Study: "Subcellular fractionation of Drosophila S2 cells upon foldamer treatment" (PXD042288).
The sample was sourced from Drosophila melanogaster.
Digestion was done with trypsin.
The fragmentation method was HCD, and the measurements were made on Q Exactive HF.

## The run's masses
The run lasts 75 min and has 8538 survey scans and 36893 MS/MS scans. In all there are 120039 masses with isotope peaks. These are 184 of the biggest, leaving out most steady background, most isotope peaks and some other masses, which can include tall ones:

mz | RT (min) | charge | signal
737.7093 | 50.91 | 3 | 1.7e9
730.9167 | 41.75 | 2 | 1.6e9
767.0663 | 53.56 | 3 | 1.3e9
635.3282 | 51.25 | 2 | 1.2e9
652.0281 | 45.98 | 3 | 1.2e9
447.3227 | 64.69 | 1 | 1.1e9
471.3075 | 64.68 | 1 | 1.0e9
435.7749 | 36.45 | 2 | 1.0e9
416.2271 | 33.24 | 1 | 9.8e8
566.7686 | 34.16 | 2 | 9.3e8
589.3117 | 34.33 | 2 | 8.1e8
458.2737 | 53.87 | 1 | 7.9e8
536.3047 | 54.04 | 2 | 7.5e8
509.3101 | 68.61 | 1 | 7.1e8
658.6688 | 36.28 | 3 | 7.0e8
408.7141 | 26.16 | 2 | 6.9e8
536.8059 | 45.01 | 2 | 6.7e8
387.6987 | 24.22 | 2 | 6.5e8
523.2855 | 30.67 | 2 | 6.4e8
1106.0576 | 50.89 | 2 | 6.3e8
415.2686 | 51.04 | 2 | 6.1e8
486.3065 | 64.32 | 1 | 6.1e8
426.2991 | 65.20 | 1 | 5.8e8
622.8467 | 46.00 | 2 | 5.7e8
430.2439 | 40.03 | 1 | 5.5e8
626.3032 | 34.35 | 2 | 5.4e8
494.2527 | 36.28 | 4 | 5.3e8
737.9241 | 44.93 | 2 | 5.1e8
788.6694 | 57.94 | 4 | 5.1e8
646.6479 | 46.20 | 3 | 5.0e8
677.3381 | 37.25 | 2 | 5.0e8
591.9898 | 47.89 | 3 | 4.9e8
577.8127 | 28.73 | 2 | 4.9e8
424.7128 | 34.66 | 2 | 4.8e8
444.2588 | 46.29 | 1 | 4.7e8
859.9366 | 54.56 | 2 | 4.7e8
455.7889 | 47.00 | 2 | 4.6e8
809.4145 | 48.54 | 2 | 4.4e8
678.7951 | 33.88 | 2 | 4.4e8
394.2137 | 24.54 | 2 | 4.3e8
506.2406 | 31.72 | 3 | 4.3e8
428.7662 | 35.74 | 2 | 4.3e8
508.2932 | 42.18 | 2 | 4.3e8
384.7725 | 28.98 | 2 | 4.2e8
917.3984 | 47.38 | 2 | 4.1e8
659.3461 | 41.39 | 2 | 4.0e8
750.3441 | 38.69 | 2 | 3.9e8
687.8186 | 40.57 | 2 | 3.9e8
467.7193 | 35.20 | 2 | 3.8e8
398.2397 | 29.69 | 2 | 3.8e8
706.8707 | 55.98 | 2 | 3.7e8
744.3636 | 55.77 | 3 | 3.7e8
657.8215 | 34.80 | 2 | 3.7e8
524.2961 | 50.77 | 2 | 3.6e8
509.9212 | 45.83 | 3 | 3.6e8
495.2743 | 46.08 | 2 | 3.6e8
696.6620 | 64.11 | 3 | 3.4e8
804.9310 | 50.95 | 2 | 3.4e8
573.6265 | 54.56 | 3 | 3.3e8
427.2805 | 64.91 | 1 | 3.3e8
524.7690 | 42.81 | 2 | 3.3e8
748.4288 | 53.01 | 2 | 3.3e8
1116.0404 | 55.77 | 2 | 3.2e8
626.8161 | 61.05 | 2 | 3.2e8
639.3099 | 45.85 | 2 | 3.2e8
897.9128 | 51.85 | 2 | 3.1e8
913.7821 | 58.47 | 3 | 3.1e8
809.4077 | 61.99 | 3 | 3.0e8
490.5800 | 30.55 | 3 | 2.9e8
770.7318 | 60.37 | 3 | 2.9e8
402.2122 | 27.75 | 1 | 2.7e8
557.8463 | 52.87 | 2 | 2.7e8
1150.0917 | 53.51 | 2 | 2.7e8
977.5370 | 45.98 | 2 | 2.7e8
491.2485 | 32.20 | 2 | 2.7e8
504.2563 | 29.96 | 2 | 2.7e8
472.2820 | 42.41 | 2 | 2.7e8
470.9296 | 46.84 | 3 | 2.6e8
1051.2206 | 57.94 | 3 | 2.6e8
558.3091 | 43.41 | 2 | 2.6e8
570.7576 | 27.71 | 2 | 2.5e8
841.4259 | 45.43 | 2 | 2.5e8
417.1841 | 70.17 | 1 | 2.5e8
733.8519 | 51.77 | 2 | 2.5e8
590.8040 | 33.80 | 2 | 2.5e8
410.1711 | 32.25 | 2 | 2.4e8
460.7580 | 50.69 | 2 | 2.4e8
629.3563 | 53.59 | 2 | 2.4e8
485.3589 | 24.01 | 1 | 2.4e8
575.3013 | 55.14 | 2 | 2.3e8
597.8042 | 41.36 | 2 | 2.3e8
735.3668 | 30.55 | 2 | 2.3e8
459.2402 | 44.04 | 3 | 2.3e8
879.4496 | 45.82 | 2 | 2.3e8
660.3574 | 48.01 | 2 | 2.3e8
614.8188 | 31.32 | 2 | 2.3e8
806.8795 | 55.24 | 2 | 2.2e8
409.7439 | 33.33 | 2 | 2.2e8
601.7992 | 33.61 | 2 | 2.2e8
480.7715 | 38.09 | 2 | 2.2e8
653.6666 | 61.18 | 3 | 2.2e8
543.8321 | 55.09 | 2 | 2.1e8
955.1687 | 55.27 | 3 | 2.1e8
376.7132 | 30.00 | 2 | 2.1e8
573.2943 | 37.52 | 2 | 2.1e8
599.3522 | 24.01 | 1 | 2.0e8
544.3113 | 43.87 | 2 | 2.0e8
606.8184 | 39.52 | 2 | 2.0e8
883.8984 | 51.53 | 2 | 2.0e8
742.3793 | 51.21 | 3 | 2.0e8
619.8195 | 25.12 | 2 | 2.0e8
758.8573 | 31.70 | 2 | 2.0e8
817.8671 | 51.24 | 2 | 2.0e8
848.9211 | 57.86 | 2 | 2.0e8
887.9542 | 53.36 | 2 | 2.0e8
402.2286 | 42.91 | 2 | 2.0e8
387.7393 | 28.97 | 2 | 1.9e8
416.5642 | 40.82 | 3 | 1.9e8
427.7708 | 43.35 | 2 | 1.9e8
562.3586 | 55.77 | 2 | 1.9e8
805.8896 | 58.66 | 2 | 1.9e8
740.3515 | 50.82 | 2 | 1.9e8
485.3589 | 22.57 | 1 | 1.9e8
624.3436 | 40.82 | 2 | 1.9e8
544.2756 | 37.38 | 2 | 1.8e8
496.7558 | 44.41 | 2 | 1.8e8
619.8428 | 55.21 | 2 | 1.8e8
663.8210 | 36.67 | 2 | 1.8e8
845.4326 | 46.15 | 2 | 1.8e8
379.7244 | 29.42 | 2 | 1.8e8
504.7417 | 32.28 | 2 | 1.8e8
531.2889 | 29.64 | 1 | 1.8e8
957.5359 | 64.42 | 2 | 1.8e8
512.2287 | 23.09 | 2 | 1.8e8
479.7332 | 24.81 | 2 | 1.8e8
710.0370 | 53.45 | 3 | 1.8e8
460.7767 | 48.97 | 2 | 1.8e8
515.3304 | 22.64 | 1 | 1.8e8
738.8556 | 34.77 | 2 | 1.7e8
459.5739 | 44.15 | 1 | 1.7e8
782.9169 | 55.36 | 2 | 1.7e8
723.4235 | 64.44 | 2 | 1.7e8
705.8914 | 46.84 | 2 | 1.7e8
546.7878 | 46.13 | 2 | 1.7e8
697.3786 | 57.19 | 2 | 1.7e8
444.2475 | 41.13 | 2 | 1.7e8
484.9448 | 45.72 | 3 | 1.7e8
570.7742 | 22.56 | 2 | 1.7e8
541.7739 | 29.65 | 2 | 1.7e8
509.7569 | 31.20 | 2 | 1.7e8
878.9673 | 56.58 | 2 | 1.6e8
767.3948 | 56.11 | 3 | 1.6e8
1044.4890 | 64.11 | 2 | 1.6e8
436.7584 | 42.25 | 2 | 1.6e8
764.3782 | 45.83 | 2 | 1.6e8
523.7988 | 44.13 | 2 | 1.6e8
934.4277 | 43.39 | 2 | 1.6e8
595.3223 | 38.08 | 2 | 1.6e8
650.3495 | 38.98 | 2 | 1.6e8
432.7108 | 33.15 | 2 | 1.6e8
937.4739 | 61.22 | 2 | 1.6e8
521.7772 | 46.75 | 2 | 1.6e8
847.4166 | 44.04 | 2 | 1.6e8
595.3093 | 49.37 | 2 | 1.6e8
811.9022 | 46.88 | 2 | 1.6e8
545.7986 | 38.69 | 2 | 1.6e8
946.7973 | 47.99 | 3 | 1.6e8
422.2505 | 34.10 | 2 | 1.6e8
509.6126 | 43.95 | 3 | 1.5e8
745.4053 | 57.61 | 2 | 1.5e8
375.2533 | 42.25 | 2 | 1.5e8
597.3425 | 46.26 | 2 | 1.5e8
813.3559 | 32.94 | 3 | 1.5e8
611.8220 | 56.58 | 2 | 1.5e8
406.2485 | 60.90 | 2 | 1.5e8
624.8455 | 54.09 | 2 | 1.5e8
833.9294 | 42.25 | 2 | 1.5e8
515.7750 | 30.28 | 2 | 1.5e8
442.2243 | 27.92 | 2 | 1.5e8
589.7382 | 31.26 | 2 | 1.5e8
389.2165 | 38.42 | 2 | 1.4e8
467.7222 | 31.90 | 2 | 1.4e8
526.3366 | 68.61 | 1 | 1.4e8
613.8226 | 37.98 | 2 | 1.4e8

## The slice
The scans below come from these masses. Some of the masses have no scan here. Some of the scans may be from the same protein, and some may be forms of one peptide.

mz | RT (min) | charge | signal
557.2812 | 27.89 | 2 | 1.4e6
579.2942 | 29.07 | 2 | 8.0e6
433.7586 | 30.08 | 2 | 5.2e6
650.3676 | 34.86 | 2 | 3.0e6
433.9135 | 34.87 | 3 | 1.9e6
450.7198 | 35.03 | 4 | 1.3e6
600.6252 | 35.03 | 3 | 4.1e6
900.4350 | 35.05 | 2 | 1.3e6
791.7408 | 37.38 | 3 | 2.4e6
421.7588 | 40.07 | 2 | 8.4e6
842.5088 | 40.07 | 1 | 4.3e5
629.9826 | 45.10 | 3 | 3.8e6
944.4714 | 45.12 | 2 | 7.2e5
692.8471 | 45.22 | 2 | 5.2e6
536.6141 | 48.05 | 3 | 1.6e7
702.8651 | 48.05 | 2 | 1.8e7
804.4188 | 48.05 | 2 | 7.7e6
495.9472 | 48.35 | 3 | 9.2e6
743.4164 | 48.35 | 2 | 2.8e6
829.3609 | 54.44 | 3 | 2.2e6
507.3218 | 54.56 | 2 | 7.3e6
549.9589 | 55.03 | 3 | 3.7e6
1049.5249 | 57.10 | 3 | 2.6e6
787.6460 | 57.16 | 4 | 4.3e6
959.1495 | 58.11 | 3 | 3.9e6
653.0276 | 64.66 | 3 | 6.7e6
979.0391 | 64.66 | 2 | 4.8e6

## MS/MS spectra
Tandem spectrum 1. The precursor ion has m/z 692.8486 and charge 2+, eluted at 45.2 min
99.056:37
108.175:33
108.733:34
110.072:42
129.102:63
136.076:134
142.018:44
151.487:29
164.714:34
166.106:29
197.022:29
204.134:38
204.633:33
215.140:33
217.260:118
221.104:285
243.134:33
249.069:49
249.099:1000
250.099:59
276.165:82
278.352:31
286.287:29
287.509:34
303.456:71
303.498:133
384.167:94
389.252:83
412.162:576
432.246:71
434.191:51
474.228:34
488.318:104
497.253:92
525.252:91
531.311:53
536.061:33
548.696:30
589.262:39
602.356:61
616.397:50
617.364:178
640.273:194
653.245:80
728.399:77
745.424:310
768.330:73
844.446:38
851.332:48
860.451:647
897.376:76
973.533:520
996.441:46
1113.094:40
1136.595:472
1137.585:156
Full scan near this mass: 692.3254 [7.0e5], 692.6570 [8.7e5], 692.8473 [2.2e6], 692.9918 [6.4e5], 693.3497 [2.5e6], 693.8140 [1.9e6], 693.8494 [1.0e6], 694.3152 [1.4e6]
Peptide matches:
#1 (-17.03)-QHYLDQEVLTR [almost certain]
Annotation: 110.07 (immonium H), 136.08 (immonium Y), 215.14 (internal LT), 221.10 (a2), 249.10 (b2), 276.17 (y2), 384.17 (a3), 389.25 (y3), 412.16 (b3), 488.32 (y4), 497.25 (a4), 525.25 (b4), 617.36 (y5), 640.27 (b5), 728.40 (y6-NH3), 745.42 (y6), 768.33 (b6), 860.45 (y7), 897.38 (b7), 973.53 (y8), 996.44 (b8), 1136.60 (y9)

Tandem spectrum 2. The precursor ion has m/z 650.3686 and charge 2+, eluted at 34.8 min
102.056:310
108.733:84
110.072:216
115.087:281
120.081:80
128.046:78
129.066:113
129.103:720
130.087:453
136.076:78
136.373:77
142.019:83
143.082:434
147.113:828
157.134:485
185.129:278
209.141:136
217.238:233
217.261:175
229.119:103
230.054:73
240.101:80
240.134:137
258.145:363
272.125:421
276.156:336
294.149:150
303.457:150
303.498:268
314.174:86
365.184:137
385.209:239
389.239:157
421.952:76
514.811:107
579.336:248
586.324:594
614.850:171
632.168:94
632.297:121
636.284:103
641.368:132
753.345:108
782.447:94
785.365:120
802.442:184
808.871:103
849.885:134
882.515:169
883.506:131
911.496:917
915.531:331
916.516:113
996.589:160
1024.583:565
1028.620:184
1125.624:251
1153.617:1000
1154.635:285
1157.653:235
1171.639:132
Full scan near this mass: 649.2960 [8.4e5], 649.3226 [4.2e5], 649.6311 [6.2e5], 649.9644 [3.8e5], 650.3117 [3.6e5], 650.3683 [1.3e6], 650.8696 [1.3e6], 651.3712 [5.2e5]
Peptide matches:
#1 AAEIIRQELEK [almost certain]
Annotation: 102.06 (immonium E), 115.09 (a2), 129.10 (y1-H2O), 130.09 (y1-NH3), 143.08 (b2), 147.11 (y1), 258.15 (y2-H2O), 272.13 (b3), 276.16 (y2), 314.17 (internal AEI), 385.21 (b4), 389.24 (y3), 514.81 (y8^2+), 579.34 (y9^2+), 614.85 (y10^2+), 641.37 (precursor-H2O^2+), 782.45 (b7), 802.44 (y6), 883.51 (a8), 911.50 (b8), 915.53 (y7), 996.59 (a9), 1024.58 (b9), 1028.62 (y8), 1125.62 (a10), 1153.62 (b10), 1157.65 (y9)

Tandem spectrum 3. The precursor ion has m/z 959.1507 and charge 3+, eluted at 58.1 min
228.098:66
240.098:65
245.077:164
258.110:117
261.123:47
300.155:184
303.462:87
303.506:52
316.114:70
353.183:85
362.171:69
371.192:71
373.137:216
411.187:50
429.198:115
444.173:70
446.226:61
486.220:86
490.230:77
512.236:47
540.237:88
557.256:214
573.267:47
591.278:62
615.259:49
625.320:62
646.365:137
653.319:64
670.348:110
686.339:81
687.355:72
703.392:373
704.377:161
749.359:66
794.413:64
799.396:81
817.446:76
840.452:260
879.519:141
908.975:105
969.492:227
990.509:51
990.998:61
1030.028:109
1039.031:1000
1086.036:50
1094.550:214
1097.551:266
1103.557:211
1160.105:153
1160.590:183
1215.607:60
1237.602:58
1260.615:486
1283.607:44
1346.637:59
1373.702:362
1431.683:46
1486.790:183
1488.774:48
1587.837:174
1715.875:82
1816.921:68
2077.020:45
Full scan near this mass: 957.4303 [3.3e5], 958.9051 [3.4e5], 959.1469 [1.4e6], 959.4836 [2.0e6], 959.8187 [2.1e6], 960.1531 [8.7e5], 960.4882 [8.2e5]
Peptide matches:
#1 LADEQLEPYTQTLLYQEHGPFQVR [almost certain]
Annotation: 240.10 (internal EQ-H2O), 245.08 (internal DE), 258.11 (internal EQ), 261.12 (internal PY), 300.16 (b3), 316.11 (internal ADE), 353.18 (internal EQL-H2O), 362.17 (internal PYT), 371.19 (internal EQL), 373.14 (internal DEQ), 411.19 (b4-H2O), 429.20 (b4), 444.17 (internal ADEQ), 486.22 (internal DEQL), 490.23 (internal PYTQ), 540.24 (b5-NH3), 557.26 (b5), 591.28 (internal PYTQT), 646.37 (y5), 653.32 (b6-NH3), 670.35 (b6), 687.36 (y11^2+), 703.39 (y6), 794.41 (y13^2+), 799.40 (b7), 840.45 (y7), 908.98 (y15^2+), 969.49 (y8), 990.51 (y16^2+), 1030.03 (y17-H2O^2+), 1039.03 (y17^2+), 1094.55 (y18-H2O^2+), 1097.55 (y9), 1103.56 (y18^2+), 1160.11 (y19^2+), 1215.61 (y20-NH3^2+), 1237.60 (b21^2+), 1260.62 (y10), 1373.70 (y11), 1486.79 (y12), 1587.84 (y13), 1715.88 (y14), 1816.92 (y15)

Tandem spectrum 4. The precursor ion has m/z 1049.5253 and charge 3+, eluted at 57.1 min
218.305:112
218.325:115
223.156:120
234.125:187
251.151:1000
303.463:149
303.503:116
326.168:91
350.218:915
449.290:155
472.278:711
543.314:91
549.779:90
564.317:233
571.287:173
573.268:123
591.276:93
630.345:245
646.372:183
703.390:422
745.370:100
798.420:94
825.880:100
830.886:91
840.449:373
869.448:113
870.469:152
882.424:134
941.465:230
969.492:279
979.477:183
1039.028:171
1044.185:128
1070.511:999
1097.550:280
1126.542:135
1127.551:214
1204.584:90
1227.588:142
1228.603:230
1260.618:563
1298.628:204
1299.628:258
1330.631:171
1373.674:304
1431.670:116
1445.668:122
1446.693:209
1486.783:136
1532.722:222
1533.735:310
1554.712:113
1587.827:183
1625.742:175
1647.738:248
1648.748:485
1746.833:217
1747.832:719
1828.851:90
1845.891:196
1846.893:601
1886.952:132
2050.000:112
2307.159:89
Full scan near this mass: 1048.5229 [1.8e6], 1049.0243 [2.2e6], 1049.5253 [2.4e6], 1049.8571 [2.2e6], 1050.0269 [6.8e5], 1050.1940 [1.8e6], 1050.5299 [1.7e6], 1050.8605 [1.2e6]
Relative to scan 3, the neutral mass is about 271.12 Da heavier. Recurring here: scan 3's y6, y7, y8, y9, y10, y12, y13 and y17^2+. Moved by the same mass: scan 3's b3 to 571.29 (b5 here), b6 to 941.47 (b8 here), b7 to 1070.51 (b9 here).
Peptide matches:
#1 DRLADEQLEPYTQTLLYQEHGPFQVR [almost certain]
Annotation: 571.29 (b5), 591.28 (internal PYTQT), 646.37 (y5), 703.39 (y6), 830.89 (b14^2+), 840.45 (y7), 941.47 (b8), 969.49 (y8), 1039.03 (y17^2+), 1070.51 (b9), 1097.55 (y9), 1260.62 (y10), 1299.63 (b22^2+), 1330.63 (b11), 1431.67 (b12), 1486.78 (y12), 1587.83 (y13), 1886.95 (b16), 2050.00 (b17)

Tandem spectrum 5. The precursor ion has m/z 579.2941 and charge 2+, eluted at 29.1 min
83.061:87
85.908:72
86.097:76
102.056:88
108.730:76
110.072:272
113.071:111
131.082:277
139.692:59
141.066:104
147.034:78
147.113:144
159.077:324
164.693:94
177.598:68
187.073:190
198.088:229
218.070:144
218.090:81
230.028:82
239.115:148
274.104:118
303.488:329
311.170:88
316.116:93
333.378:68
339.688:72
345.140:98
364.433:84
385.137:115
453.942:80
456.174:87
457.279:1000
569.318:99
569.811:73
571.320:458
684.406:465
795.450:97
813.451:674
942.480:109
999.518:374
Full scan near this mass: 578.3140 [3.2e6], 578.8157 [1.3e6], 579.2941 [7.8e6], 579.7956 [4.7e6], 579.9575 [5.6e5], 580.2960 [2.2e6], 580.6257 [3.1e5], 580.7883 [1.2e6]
Peptide matches:
#1 ASGEELNPNVK [almost certain]
Annotation: 86.10 (immonium L/I), 102.06 (immonium E), 131.08 (a2), 141.07 (b2-H2O), 147.11 (y1), 159.08 (b2), 187.07 (internal GE), 198.09 (b3-H2O), 274.10 (internal SGE), 311.17 (internal PNV), 316.12 (internal GEE), 345.14 (b4), 456.17 (b5-H2O), 457.28 (y4), 571.32 (y5), 684.41 (y6), 813.45 (y7), 942.48 (y8), 999.52 (y9)

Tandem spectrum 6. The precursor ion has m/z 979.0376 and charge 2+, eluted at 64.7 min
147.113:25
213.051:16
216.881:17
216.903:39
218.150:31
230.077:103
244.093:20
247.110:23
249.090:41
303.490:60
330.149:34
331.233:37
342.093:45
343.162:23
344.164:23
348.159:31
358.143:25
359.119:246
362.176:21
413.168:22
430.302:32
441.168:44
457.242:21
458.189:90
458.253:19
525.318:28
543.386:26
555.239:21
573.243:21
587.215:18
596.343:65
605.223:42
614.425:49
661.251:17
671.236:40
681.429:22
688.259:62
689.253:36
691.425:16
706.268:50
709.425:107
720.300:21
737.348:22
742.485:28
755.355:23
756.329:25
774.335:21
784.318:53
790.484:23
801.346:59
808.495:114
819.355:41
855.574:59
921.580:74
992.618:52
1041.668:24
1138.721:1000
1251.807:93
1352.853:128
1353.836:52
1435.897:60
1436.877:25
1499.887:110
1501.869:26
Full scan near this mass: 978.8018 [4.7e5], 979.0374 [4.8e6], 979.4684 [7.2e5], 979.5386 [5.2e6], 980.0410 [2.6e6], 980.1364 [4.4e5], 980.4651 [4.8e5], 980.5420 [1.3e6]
Peptide matches:
#1 DNEVM(+15.99)TLPSVLQALVLAK [almost certain]
Annotation: 147.11 (y1), 213.05 (b2-NH3), 218.15 (y2), 230.08 (b2), 244.09 (internal NE), 247.11 (internal VM(+15.99)), 249.09 (internal M(+15.99)T), 330.15 (internal VM(+15.99)T-H2O), 331.23 (y3), 342.09 (b3-NH3), 343.16 (internal NEV), 344.16 (internal M(+15.99)TL-H2O), 348.16 (internal VM(+15.99)T), 359.12 (b3), 362.18 (internal M(+15.99)TL), 430.30 (y4), 458.19 (b4), 543.39 (y5), 587.22 (b5-H2O), 596.34 (internal PSVLQA), 605.22 (b5), 614.43 (y6), 688.26 (b6-H2O), 706.27 (b6), 742.49 (y7), 755.36 (b7-CH4SO), 801.35 (b7-H2O), 819.36 (b7), 855.57 (y8), 1041.67 (y10), 1138.72 (y11), 1251.81 (y12), 1352.85 (y13), 1435.90 (y14-CH4SO), 1499.89 (y14)

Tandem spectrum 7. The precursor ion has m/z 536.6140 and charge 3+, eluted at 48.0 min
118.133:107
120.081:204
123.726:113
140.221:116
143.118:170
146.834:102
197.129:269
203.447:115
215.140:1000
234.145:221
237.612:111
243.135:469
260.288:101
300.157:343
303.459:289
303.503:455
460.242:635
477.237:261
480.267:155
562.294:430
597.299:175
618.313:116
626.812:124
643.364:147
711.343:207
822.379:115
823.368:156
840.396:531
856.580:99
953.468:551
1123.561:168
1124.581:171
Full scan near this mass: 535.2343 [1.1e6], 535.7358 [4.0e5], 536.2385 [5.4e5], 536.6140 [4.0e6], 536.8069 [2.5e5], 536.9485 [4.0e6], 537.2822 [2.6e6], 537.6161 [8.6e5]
Peptide matches:
#1 EILEGLLENHPESK [almost certain]
Annotation: 215.14 (a2), 234.15 (y2), 243.14 (b2), 300.16 (internal LEG), 460.24 (y4), 477.24 (y8^2+), 562.29 (y10^2+), 597.30 (y5), 626.81 (y11^2+), 711.34 (y6), 822.38 (y7-H2O), 823.37 (y7-NH3), 840.40 (y7), 953.47 (y8), 1123.56 (y10)

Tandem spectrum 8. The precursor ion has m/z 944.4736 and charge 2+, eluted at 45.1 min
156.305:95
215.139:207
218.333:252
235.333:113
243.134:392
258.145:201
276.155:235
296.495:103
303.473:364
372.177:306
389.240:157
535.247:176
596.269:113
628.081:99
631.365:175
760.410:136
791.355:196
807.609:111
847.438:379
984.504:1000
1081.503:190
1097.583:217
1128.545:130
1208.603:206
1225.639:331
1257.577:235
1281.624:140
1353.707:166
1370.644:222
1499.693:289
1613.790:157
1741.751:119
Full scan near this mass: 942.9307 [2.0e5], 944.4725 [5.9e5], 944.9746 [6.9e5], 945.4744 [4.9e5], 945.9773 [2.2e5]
Peptide matches:
#1 LEEYQQIHSELELEK [almost certain]
Annotation: 215.14 (a2), 243.13 (b2), 258.15 (y2-H2O), 276.16 (y2), 372.18 (b3), 389.24 (y3), 535.25 (b4), 631.37 (y5), 760.41 (y6), 791.36 (b6), 847.44 (y7), 984.50 (y8), 1097.58 (y9), 1128.55 (b9), 1208.60 (y10-NH3), 1225.64 (y10), 1257.58 (b10), 1353.71 (y11), 1370.64 (b11), 1499.69 (b12)

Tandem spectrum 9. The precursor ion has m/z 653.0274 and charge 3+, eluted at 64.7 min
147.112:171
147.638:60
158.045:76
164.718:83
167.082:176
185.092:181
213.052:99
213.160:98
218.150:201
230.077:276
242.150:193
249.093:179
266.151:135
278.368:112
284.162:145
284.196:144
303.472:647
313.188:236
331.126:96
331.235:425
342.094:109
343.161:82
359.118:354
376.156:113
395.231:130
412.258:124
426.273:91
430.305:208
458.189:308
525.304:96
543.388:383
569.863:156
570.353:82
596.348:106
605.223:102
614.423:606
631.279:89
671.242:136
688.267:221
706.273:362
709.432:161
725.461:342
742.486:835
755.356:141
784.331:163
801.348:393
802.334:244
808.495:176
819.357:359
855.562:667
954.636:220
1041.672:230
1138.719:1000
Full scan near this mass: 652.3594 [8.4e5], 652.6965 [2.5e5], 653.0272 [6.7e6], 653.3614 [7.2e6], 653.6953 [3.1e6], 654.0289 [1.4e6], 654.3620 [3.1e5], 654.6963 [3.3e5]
Same neutral mass as scan 6, in a different charge state and at about the same time. Shared peaks include that scan's y3, y4, y5, y6, y7, y8, y10 and y11.
Peptide matches:
#1 DNEVM(+15.99)TLPSVLQALVLAK [almost certain]
Annotation: 147.11 (y1), 167.08 (internal PS-H2O), 185.09 (internal PS), 213.05 (b2-NH3), 213.16 (internal VL), 218.15 (y2), 230.08 (b2), 242.15 (internal LQ), 249.09 (internal M(+15.99)T), 266.15 (internal PSV-H2O), 284.16 (internal PSV), 284.20 (internal ALV), 313.19 (internal LQA), 331.13 (a3), 331.24 (y3), 342.09 (b3-NH3), 343.16 (internal NEV), 359.12 (b3), 376.16 (internal EVM(+15.99)), 412.26 (internal VLQA), 426.27 (internal LQAL), 430.31 (y4), 458.19 (b4), 525.30 (internal PSVLQ), 543.39 (y5), 569.86 (y11^2+), 605.22 (b5), 614.42 (y6), 688.27 (b6-H2O), 706.27 (b6), 725.46 (y7-NH3), 742.49 (y7), 755.36 (b7-CH4SO), 801.35 (b7-H2O), 802.33 (b7-NH3), 819.36 (b7), 855.56 (y8), 954.64 (y9), 1041.67 (y10), 1138.72 (y11)

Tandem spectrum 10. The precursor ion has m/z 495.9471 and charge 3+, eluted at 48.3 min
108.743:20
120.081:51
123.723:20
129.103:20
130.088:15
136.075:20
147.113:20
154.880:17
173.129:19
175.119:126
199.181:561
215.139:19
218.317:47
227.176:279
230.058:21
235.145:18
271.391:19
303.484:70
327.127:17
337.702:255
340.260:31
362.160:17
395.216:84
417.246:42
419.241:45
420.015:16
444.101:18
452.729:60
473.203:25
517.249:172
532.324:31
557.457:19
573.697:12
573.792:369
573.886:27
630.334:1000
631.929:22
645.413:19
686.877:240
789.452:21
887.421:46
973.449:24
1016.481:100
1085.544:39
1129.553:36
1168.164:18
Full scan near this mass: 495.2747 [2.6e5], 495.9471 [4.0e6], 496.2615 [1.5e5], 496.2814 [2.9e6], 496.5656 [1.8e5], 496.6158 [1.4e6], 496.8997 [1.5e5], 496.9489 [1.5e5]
Peptide matches:
#1 LLLLEDDTRLER [almost certain]
Annotation: 175.12 (y1), 199.18 (a2), 227.18 (b2), 337.70 (y5^2+), 340.26 (b3), 395.22 (y6^2+), 417.25 (y3), 452.73 (y7^2+), 517.25 (y8^2+), 573.79 (y9^2+), 630.33 (y10^2+), 686.88 (y11^2+), 887.42 (y7-NH3), 1129.55 (y9-NH3)

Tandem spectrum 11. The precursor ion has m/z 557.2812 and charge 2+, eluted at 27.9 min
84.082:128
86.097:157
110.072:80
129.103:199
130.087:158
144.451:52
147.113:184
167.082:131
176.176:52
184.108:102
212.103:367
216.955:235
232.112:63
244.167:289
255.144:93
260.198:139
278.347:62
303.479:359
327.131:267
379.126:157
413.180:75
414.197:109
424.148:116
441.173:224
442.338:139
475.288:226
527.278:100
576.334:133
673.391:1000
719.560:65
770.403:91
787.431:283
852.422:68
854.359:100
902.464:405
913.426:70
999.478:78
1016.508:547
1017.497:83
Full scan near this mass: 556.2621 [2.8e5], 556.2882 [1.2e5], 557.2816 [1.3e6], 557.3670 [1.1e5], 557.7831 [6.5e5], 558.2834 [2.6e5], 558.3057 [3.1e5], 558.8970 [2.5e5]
Peptide matches:
#1 PNDNPTSQLK [almost certain]
Annotation: 84.08 (immonium K-NH3), 86.10 (immonium L/I), 129.10 (y1-H2O), 130.09 (y1-NH3), 147.11 (y1), 184.11 (a2), 212.10 (b2), 260.20 (y2), 327.13 (b3), 413.18 (a4), 414.20 (internal PTSQ), 424.15 (b4-NH3), 441.17 (b4), 475.29 (y4), 576.33 (y5), 673.39 (y6), 770.40 (y7-NH3), 787.43 (y7), 854.36 (b8), 902.46 (y8), 999.48 (y9-NH3), 1016.51 (y9)

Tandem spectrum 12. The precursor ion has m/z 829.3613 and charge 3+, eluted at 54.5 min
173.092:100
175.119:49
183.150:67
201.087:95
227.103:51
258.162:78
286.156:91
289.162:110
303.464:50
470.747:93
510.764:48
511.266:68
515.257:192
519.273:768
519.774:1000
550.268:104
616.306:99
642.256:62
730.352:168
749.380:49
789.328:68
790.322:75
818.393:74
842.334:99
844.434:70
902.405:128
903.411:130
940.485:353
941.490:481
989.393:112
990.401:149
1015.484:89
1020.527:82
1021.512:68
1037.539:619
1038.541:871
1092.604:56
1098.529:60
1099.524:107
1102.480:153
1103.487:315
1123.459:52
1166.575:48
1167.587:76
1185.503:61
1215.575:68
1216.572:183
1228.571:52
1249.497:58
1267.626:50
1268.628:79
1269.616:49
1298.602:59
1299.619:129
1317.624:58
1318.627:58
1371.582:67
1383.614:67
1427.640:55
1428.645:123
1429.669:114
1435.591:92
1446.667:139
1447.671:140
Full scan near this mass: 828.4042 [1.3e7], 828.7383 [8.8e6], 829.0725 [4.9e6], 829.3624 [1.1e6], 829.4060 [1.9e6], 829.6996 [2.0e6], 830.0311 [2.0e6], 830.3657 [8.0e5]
Peptide matches:
#1 VWENYM(+15.99)LVSVDTSHWDDAM(+15.99)R [about even]
Annotation: 175.12 (y1), 258.16 (a2), 286.16 (b2), 1185.50 (y19-NH3^2+), 1249.50 (y10), 1435.59 (y12)

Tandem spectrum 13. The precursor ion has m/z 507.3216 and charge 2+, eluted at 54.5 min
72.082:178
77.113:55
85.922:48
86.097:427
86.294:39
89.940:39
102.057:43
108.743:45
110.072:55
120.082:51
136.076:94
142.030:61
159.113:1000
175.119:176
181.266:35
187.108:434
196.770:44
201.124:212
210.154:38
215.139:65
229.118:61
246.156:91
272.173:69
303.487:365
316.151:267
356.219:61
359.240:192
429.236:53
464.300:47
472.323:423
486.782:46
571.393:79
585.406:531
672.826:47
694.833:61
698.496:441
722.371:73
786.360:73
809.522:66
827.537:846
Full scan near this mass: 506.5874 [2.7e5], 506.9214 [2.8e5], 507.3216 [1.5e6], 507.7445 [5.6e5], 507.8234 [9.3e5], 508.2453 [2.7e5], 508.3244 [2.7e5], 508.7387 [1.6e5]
Peptide matches:
#1 SVELLLIAR [almost certain]
Annotation: 72.08 (immonium V), 86.10 (immonium L/I), 159.11 (a2), 175.12 (y1), 187.11 (b2), 201.12 (internal VE-CO), 229.12 (internal VE), 246.16 (y2), 316.15 (b3), 356.22 (internal ELL), 359.24 (y3), 429.24 (b4), 472.32 (y4), 585.41 (y5), 698.50 (y6), 809.52 (y7-H2O), 827.54 (y7)

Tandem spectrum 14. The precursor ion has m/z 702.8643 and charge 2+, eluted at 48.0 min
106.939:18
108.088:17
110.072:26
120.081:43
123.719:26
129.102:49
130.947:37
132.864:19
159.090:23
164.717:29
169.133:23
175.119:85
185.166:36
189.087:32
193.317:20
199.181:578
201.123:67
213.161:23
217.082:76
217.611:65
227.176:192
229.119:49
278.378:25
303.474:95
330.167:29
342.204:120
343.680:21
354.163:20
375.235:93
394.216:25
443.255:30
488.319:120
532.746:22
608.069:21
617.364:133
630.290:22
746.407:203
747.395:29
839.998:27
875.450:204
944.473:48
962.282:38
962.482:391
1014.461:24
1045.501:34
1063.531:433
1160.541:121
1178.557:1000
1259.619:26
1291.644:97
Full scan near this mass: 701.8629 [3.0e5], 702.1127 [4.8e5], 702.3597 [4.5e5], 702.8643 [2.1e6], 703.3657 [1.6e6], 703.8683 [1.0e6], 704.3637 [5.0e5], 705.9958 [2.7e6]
Peptide matches:
#1 LLDTSEEELSLR [almost certain]
Annotation: 175.12 (y1), 189.09 (internal TS), 199.18 (a2), 201.12 (internal LS), 217.08 (internal DT), 227.18 (b2), 229.12 (internal LD), 330.17 (internal LDT), 342.20 (b3), 375.24 (y3), 443.26 (b4), 488.32 (y4), 617.36 (y5), 746.41 (y6), 875.45 (y7), 944.47 (y8-H2O), 962.48 (y8), 1063.53 (y9), 1160.54 (y10-H2O), 1178.56 (y10), 1291.64 (y11)

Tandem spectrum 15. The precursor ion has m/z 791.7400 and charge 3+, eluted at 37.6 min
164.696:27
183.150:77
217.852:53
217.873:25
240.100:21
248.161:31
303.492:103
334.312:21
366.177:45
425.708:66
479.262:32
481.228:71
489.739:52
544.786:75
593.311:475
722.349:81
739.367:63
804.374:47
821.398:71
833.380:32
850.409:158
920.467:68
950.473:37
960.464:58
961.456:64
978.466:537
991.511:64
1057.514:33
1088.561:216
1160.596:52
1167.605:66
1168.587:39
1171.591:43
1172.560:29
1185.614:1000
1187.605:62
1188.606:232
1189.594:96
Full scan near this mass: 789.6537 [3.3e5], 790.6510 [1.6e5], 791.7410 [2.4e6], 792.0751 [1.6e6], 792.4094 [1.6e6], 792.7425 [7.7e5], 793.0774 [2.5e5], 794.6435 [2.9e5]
Peptide matches:
#1 VEHLNEQQPLPPAVQTNETTK [almost certain]
Annotation: 248.16 (y2), 366.18 (b3), 425.71 (b7^2+), 479.26 (b4), 481.23 (b8-NH3^2+), 489.74 (b8^2+), 544.79 (y10^2+), 593.31 (b5), 722.35 (b6), 804.37 (y7-NH3), 821.40 (y7), 833.38 (b7-NH3), 850.41 (b7), 920.47 (y8), 950.47 (a8), 960.46 (b8-H2O), 978.47 (b8), 991.51 (y9), 1057.51 (b9-H2O), 1088.56 (y10), 1167.61 (y11-H2O), 1168.59 (y11-NH3), 1185.61 (y11), 1188.61 (b10)

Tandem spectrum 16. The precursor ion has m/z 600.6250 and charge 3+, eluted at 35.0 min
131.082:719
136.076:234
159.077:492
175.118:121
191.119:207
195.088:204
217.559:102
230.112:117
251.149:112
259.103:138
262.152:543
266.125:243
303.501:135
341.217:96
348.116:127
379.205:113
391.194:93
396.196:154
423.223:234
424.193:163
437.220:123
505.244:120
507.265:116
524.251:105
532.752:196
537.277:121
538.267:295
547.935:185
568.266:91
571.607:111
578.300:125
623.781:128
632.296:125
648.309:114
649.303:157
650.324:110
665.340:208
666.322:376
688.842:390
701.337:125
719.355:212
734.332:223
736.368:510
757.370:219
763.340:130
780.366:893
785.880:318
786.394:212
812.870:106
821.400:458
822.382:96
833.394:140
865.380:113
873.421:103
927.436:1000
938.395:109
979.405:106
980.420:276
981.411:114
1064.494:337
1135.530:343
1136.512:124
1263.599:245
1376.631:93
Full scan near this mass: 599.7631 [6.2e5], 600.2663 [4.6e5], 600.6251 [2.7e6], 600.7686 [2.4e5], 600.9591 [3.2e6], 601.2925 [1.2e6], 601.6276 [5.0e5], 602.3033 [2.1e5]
Peptide matches:
#1 SAAGHLQAHFNQFESR [almost certain]
Annotation: 131.08 (a2), 159.08 (b2), 175.12 (y1), 195.09 (internal GH), 230.11 (b3), 251.15 (internal HL), 262.15 (y2), 266.13 (internal AGH), 391.19 (y3), 424.19 (b5), 437.22 (b9^2+), 532.75 (y8^2+), 537.28 (b6), 538.27 (y4), 547.94 (y14^3+), 568.27 (y9^2+), 623.78 (y10-NH3^2+), 632.30 (y10^2+), 648.31 (b7-NH3), 649.30 (y5-NH3), 665.34 (b7), 666.32 (y5), 688.84 (y11^2+), 719.36 (b8-NH3), 736.37 (b8), 757.37 (y12^2+), 763.34 (y6-NH3), 780.37 (y6), 785.88 (y13^2+), 821.40 (y14^2+), 873.42 (b9), 927.44 (y7), 1064.49 (y8), 1135.53 (y9), 1263.60 (y10)

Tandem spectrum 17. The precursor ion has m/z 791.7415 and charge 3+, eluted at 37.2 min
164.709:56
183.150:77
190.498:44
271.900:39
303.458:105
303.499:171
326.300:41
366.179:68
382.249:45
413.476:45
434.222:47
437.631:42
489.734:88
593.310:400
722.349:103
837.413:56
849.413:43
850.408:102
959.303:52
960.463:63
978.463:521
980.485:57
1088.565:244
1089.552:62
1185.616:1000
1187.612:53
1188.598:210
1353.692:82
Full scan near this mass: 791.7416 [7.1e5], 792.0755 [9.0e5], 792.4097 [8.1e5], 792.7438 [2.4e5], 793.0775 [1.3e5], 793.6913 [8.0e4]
Same precursor as scan 15 and at about the same time. The peaks in common include scan 15's b5, b6, b7, b8, b8^2+, b10, y10 and y11.
Peptide matches:
#1 VEHLNEQQPLPPAVQTNETTK [highly likely]
Annotation: 366.18 (b3), 489.73 (b8^2+), 593.31 (b5), 722.35 (b6), 850.41 (b7), 960.46 (b8-H2O), 978.46 (b8), 1088.57 (y10), 1185.62 (y11), 1188.60 (b10)

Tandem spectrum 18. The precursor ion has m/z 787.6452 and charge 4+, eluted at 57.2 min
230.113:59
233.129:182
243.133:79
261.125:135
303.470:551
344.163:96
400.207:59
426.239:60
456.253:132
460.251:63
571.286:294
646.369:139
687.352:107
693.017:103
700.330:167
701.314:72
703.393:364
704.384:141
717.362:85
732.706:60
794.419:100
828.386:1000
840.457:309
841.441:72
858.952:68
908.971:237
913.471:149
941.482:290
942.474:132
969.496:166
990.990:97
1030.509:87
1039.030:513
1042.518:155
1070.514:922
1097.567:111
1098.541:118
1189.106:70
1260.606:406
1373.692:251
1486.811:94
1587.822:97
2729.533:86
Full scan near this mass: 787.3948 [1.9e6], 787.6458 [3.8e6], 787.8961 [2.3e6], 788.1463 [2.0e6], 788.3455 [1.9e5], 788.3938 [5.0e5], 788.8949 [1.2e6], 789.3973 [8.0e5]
Peptide matches:
#1 DRLADEQLEPYTQTLLYQEHGPFQVR selected as M+1 [almost certain]
Annotation: 230.11 (internal TQ), 233.13 (internal PY-CO), 243.13 (internal LE), 261.13 (internal PY), 456.25 (b4), 571.29 (b5), 646.37 (y5), 687.35 (y11^2+), 693.02 (y17^3+), 700.33 (b6), 703.39 (y6), 794.42 (y13^2+), 828.39 (b7), 840.46 (y7), 908.97 (y15^2+), 913.47 (a8), 941.48 (b8), 969.50 (y8), 1030.51 (y17-NH3^2+), 1039.03 (y17^2+), 1042.52 (a9), 1070.51 (b9), 1097.57 (y9), 1260.61 (y10), 1373.69 (y11), 1587.82 (y13)

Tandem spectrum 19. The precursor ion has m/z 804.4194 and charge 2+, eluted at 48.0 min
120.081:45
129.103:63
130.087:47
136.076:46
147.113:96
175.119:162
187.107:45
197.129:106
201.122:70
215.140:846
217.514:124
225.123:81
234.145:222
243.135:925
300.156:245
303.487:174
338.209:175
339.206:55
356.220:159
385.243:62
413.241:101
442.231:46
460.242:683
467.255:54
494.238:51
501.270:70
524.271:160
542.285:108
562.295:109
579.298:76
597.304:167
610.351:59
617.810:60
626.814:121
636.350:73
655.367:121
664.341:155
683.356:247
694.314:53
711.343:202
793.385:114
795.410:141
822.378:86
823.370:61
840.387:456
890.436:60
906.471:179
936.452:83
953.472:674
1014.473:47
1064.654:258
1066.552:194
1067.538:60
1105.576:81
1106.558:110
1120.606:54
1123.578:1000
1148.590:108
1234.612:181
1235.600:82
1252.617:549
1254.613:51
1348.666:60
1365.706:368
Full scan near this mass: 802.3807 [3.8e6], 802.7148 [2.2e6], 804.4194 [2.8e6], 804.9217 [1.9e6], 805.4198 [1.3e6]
The same neutral mass as scan 7, in a different charge state and at about the same time. The peaks in common include that scan's y4, y5, y6, y7, y8, y10, y10^2+ and y11^2+.
Peptide matches:
#1 EILEGLLENHPESK [almost certain]
Annotation: 129.10 (y1-H2O), 130.09 (y1-NH3), 147.11 (y1), 215.14 (a2), 225.12 (b2-H2O), 234.15 (y2), 243.14 (b2), 300.16 (internal LEG), 338.21 (b3-H2O), 356.22 (b3), 413.24 (internal ILEG), 442.23 (y4-H2O), 460.24 (y4), 467.26 (b4-H2O), 494.24 (internal LENH), 524.27 (b5-H2O), 542.29 (b5), 562.30 (y10^2+), 597.30 (y5), 617.81 (y11-H2O^2+), 626.81 (y11^2+), 655.37 (b6), 683.36 (y12^2+), 694.31 (y6-NH3), 711.34 (y6), 795.41 (precursor-H2O^2+), 822.38 (y7-H2O), 823.37 (y7-NH3), 840.39 (y7), 936.45 (y8-NH3), 953.47 (y8), 1066.55 (y9), 1105.58 (y10-H2O), 1106.56 (y10-NH3), 1120.61 (a10), 1123.58 (y10), 1148.59 (b10), 1234.61 (y11-H2O), 1235.60 (y11-NH3), 1252.62 (y11), 1348.67 (y12-NH3), 1365.71 (y12)

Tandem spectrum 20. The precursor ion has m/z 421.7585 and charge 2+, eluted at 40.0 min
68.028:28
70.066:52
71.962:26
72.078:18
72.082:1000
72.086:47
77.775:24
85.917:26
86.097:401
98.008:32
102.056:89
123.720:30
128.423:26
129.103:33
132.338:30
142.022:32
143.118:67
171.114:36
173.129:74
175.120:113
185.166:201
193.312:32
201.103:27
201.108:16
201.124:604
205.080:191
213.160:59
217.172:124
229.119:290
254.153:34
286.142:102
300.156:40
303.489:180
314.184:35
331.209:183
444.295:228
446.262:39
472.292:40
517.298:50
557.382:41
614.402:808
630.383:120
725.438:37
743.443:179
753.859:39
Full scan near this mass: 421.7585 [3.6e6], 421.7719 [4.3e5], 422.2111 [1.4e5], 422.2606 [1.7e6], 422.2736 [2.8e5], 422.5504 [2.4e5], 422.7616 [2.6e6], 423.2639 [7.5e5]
Peptide matches:
#1 VEGLLGVR [almost certain]
Annotation: 72.08 (immonium V), 86.10 (immonium L/I), 102.06 (immonium E), 143.12 (internal GL-CO), 171.11 (internal GL), 175.12 (y1), 201.12 (a2), 229.12 (b2), 286.14 (b3), 300.16 (internal EGL), 314.18 (y3-NH3), 331.21 (y3), 444.30 (y4), 557.38 (y5), 614.40 (y6), 725.44 (y7-H2O), 743.44 (y7)

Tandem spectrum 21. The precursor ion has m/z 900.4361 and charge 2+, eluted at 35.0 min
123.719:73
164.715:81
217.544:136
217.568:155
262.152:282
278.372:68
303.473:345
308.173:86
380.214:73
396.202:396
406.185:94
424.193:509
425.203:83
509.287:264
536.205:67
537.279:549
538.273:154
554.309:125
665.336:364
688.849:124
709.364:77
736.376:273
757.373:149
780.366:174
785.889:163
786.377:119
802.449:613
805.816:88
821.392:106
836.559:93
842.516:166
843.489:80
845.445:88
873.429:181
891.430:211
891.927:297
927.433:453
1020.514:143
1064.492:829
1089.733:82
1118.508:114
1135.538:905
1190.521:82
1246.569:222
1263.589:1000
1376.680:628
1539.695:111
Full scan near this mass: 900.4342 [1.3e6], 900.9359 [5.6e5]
The same neutral mass as scan 16, in a different charge state and at about the same time. Shared peaks include scan 16's y7, y8, y9, y10, y11^2+, y12^2+, y13^2+ and y14^2+.
Peptide matches:
#1 SAAGHLQAHFNQFESR [almost certain]
Annotation: 262.15 (y2), 308.17 (internal GHL), 396.20 (a5), 406.19 (b5-H2O), 424.19 (b5), 509.29 (a6), 537.28 (b6), 665.34 (b7), 688.85 (y11^2+), 736.38 (b8), 757.37 (y12^2+), 780.37 (y6), 785.89 (y13^2+), 821.39 (y14^2+), 845.45 (a9), 873.43 (b9), 891.43 (precursor-H2O^2+), 891.93 (precursor-NH3^2+), 927.43 (y7), 1020.51 (b10), 1064.49 (y8), 1118.51 (y9-NH3), 1135.54 (y9), 1246.57 (y10-NH3), 1263.59 (y10), 1376.68 (y11)

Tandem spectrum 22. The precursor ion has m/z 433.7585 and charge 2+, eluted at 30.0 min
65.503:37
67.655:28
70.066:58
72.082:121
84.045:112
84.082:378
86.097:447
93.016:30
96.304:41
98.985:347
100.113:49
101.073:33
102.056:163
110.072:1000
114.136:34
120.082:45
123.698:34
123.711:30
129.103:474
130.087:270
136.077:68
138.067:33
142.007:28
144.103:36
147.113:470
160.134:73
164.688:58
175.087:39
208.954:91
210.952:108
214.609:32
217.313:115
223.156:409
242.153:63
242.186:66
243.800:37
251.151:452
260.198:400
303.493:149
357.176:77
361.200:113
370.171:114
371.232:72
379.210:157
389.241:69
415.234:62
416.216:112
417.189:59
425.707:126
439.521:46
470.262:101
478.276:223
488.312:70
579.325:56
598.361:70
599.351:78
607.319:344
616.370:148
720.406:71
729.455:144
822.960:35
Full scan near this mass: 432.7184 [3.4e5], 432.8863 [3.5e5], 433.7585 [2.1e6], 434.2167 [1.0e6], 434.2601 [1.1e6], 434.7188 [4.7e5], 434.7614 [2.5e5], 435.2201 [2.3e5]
Peptide matches:
#1 HLQVELK [almost certain]
Annotation: 72.08 (immonium V), 84.05 (immonium E-H2O), 84.08 (immonium K-NH3), 86.10 (immonium L/I), 101.07 (immonium Q), 102.06 (immonium E), 110.07 (immonium H), 129.10 (y1-H2O), 130.09 (y1-NH3), 147.11 (y1), 223.16 (a2), 242.19 (y2-H2O), 251.15 (b2), 260.20 (y2), 357.18 (internal QVE), 361.20 (b3-H2O), 371.23 (y3-H2O), 379.21 (b3), 389.24 (y3), 470.26 (internal LQVE), 478.28 (b4), 488.31 (y4), 579.33 (a5), 598.36 (y5-H2O), 607.32 (b5), 616.37 (y5), 720.41 (b6), 729.46 (y6)

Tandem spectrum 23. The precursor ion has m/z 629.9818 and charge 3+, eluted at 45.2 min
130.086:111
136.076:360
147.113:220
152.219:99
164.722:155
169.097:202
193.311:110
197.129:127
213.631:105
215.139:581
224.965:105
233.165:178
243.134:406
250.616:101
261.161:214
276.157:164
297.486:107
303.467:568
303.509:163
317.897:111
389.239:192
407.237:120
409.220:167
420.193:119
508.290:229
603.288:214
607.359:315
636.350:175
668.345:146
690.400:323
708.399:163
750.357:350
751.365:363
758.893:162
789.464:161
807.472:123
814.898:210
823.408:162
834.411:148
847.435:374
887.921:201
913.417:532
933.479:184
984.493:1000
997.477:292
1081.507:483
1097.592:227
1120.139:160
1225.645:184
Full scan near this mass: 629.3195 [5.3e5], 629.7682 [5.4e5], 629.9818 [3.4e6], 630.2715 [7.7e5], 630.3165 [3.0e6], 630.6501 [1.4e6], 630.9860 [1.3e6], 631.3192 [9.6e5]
Same neutral mass as scan 8, at another charge and at about the same time. Recurring here: scan 8's b2, y2, y3, y7, y8, y9 and y10.
Peptide matches:
#1 LEEYQQIHSELELEK [almost certain]
Annotation: 130.09 (y1-NH3), 136.08 (immonium Y), 147.11 (y1), 215.14 (a2), 243.13 (b2), 276.16 (y2), 389.24 (y3), 668.35 (y11-H2O^2+), 750.36 (b12^2+), 758.89 (y12^2+), 814.90 (y13-NH3^2+), 823.41 (y13^2+), 847.44 (y7), 887.92 (y14^2+), 984.49 (y8), 1097.59 (y9), 1225.65 (y10)

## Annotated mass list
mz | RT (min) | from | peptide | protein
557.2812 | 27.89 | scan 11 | PNDNPTSQLK | RE04643p (Q5U160)
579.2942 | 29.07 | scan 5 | ASGEELNPNVK | RE04643p (Q5U160)
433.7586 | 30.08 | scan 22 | HLQVELK | RE04643p (Q5U160)
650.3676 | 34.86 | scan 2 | AAEIIRQELEK | RE04643p (Q5U160)
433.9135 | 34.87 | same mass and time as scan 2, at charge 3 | AAEIIRQELEK | RE04643p (Q5U160)
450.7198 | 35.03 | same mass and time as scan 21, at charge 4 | SAAGHLQAHFNQFESR | RE04643p (Q5U160)
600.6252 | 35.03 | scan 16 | SAAGHLQAHFNQFESR | RE04643p (Q5U160)
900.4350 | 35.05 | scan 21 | SAAGHLQAHFNQFESR | RE04643p (Q5U160)
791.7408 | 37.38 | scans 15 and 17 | VEHLNEQQPLPPAVQTNETTK | RE04643p (Q5U160)
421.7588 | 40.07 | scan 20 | VEGLLGVR | RE04643p (Q5U160)
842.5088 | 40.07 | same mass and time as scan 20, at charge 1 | VEGLLGVR | RE04643p (Q5U160)
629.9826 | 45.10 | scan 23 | LEEYQQIHSELELEK | RE04643p (Q5U160)
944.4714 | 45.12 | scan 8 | LEEYQQIHSELELEK | RE04643p (Q5U160)
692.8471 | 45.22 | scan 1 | (-17.03)-QHYLDQEVLTR | RE04643p (Q5U160)
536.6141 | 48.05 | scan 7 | EILEGLLENHPESK | RE04643p (Q5U160)
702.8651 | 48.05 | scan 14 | LLDTSEEELSLR | RE04643p (Q5U160)
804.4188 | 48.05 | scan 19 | EILEGLLENHPESK | RE04643p (Q5U160)
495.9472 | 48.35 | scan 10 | LLLLEDDTRLER | RE04643p (Q5U160)
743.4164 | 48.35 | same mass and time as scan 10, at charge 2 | LLLLEDDTRLER | RE04643p (Q5U160)
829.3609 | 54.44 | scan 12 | VWENYM(+15.99)LVSVDTSHWDDAM(+15.99)R (uncertain) | RE04643p (Q5U160), if the peptide is right
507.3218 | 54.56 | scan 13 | SVELLLIAR | RE04643p (Q5U160)
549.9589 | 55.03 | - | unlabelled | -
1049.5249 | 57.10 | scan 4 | DRLADEQLEPYTQTLLYQEHGPFQVR | RE04643p (Q5U160)
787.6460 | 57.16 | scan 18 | DRLADEQLEPYTQTLLYQEHGPFQVR selected as M+1 | RE04643p (Q5U160)
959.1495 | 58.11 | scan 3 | LADEQLEPYTQTLLYQEHGPFQVR | RE04643p (Q5U160)
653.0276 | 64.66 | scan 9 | DNEVM(+15.99)TLPSVLQALVLAK | RE04643p (Q5U160)
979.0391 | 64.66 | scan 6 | DNEVM(+15.99)TLPSVLQALVLAK | RE04643p (Q5U160)

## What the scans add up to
- Scans 1, 2, 3, 4, 5, 6, 7, 8, 9, 10, 11, 13, 14, 15, 16, 17, 18, 19, 20, 21, 22 and 23: 16 peptides of RE04643p (CG5290, Q5U160). These scans cover residues 59-68, 89-103, 112-145, 175-190, 223-237, 252-272, 276-287, 295-312, 323-348, 379-390, 450-460 and 625-635 of its 798 residues. Scan 12 may belong here too.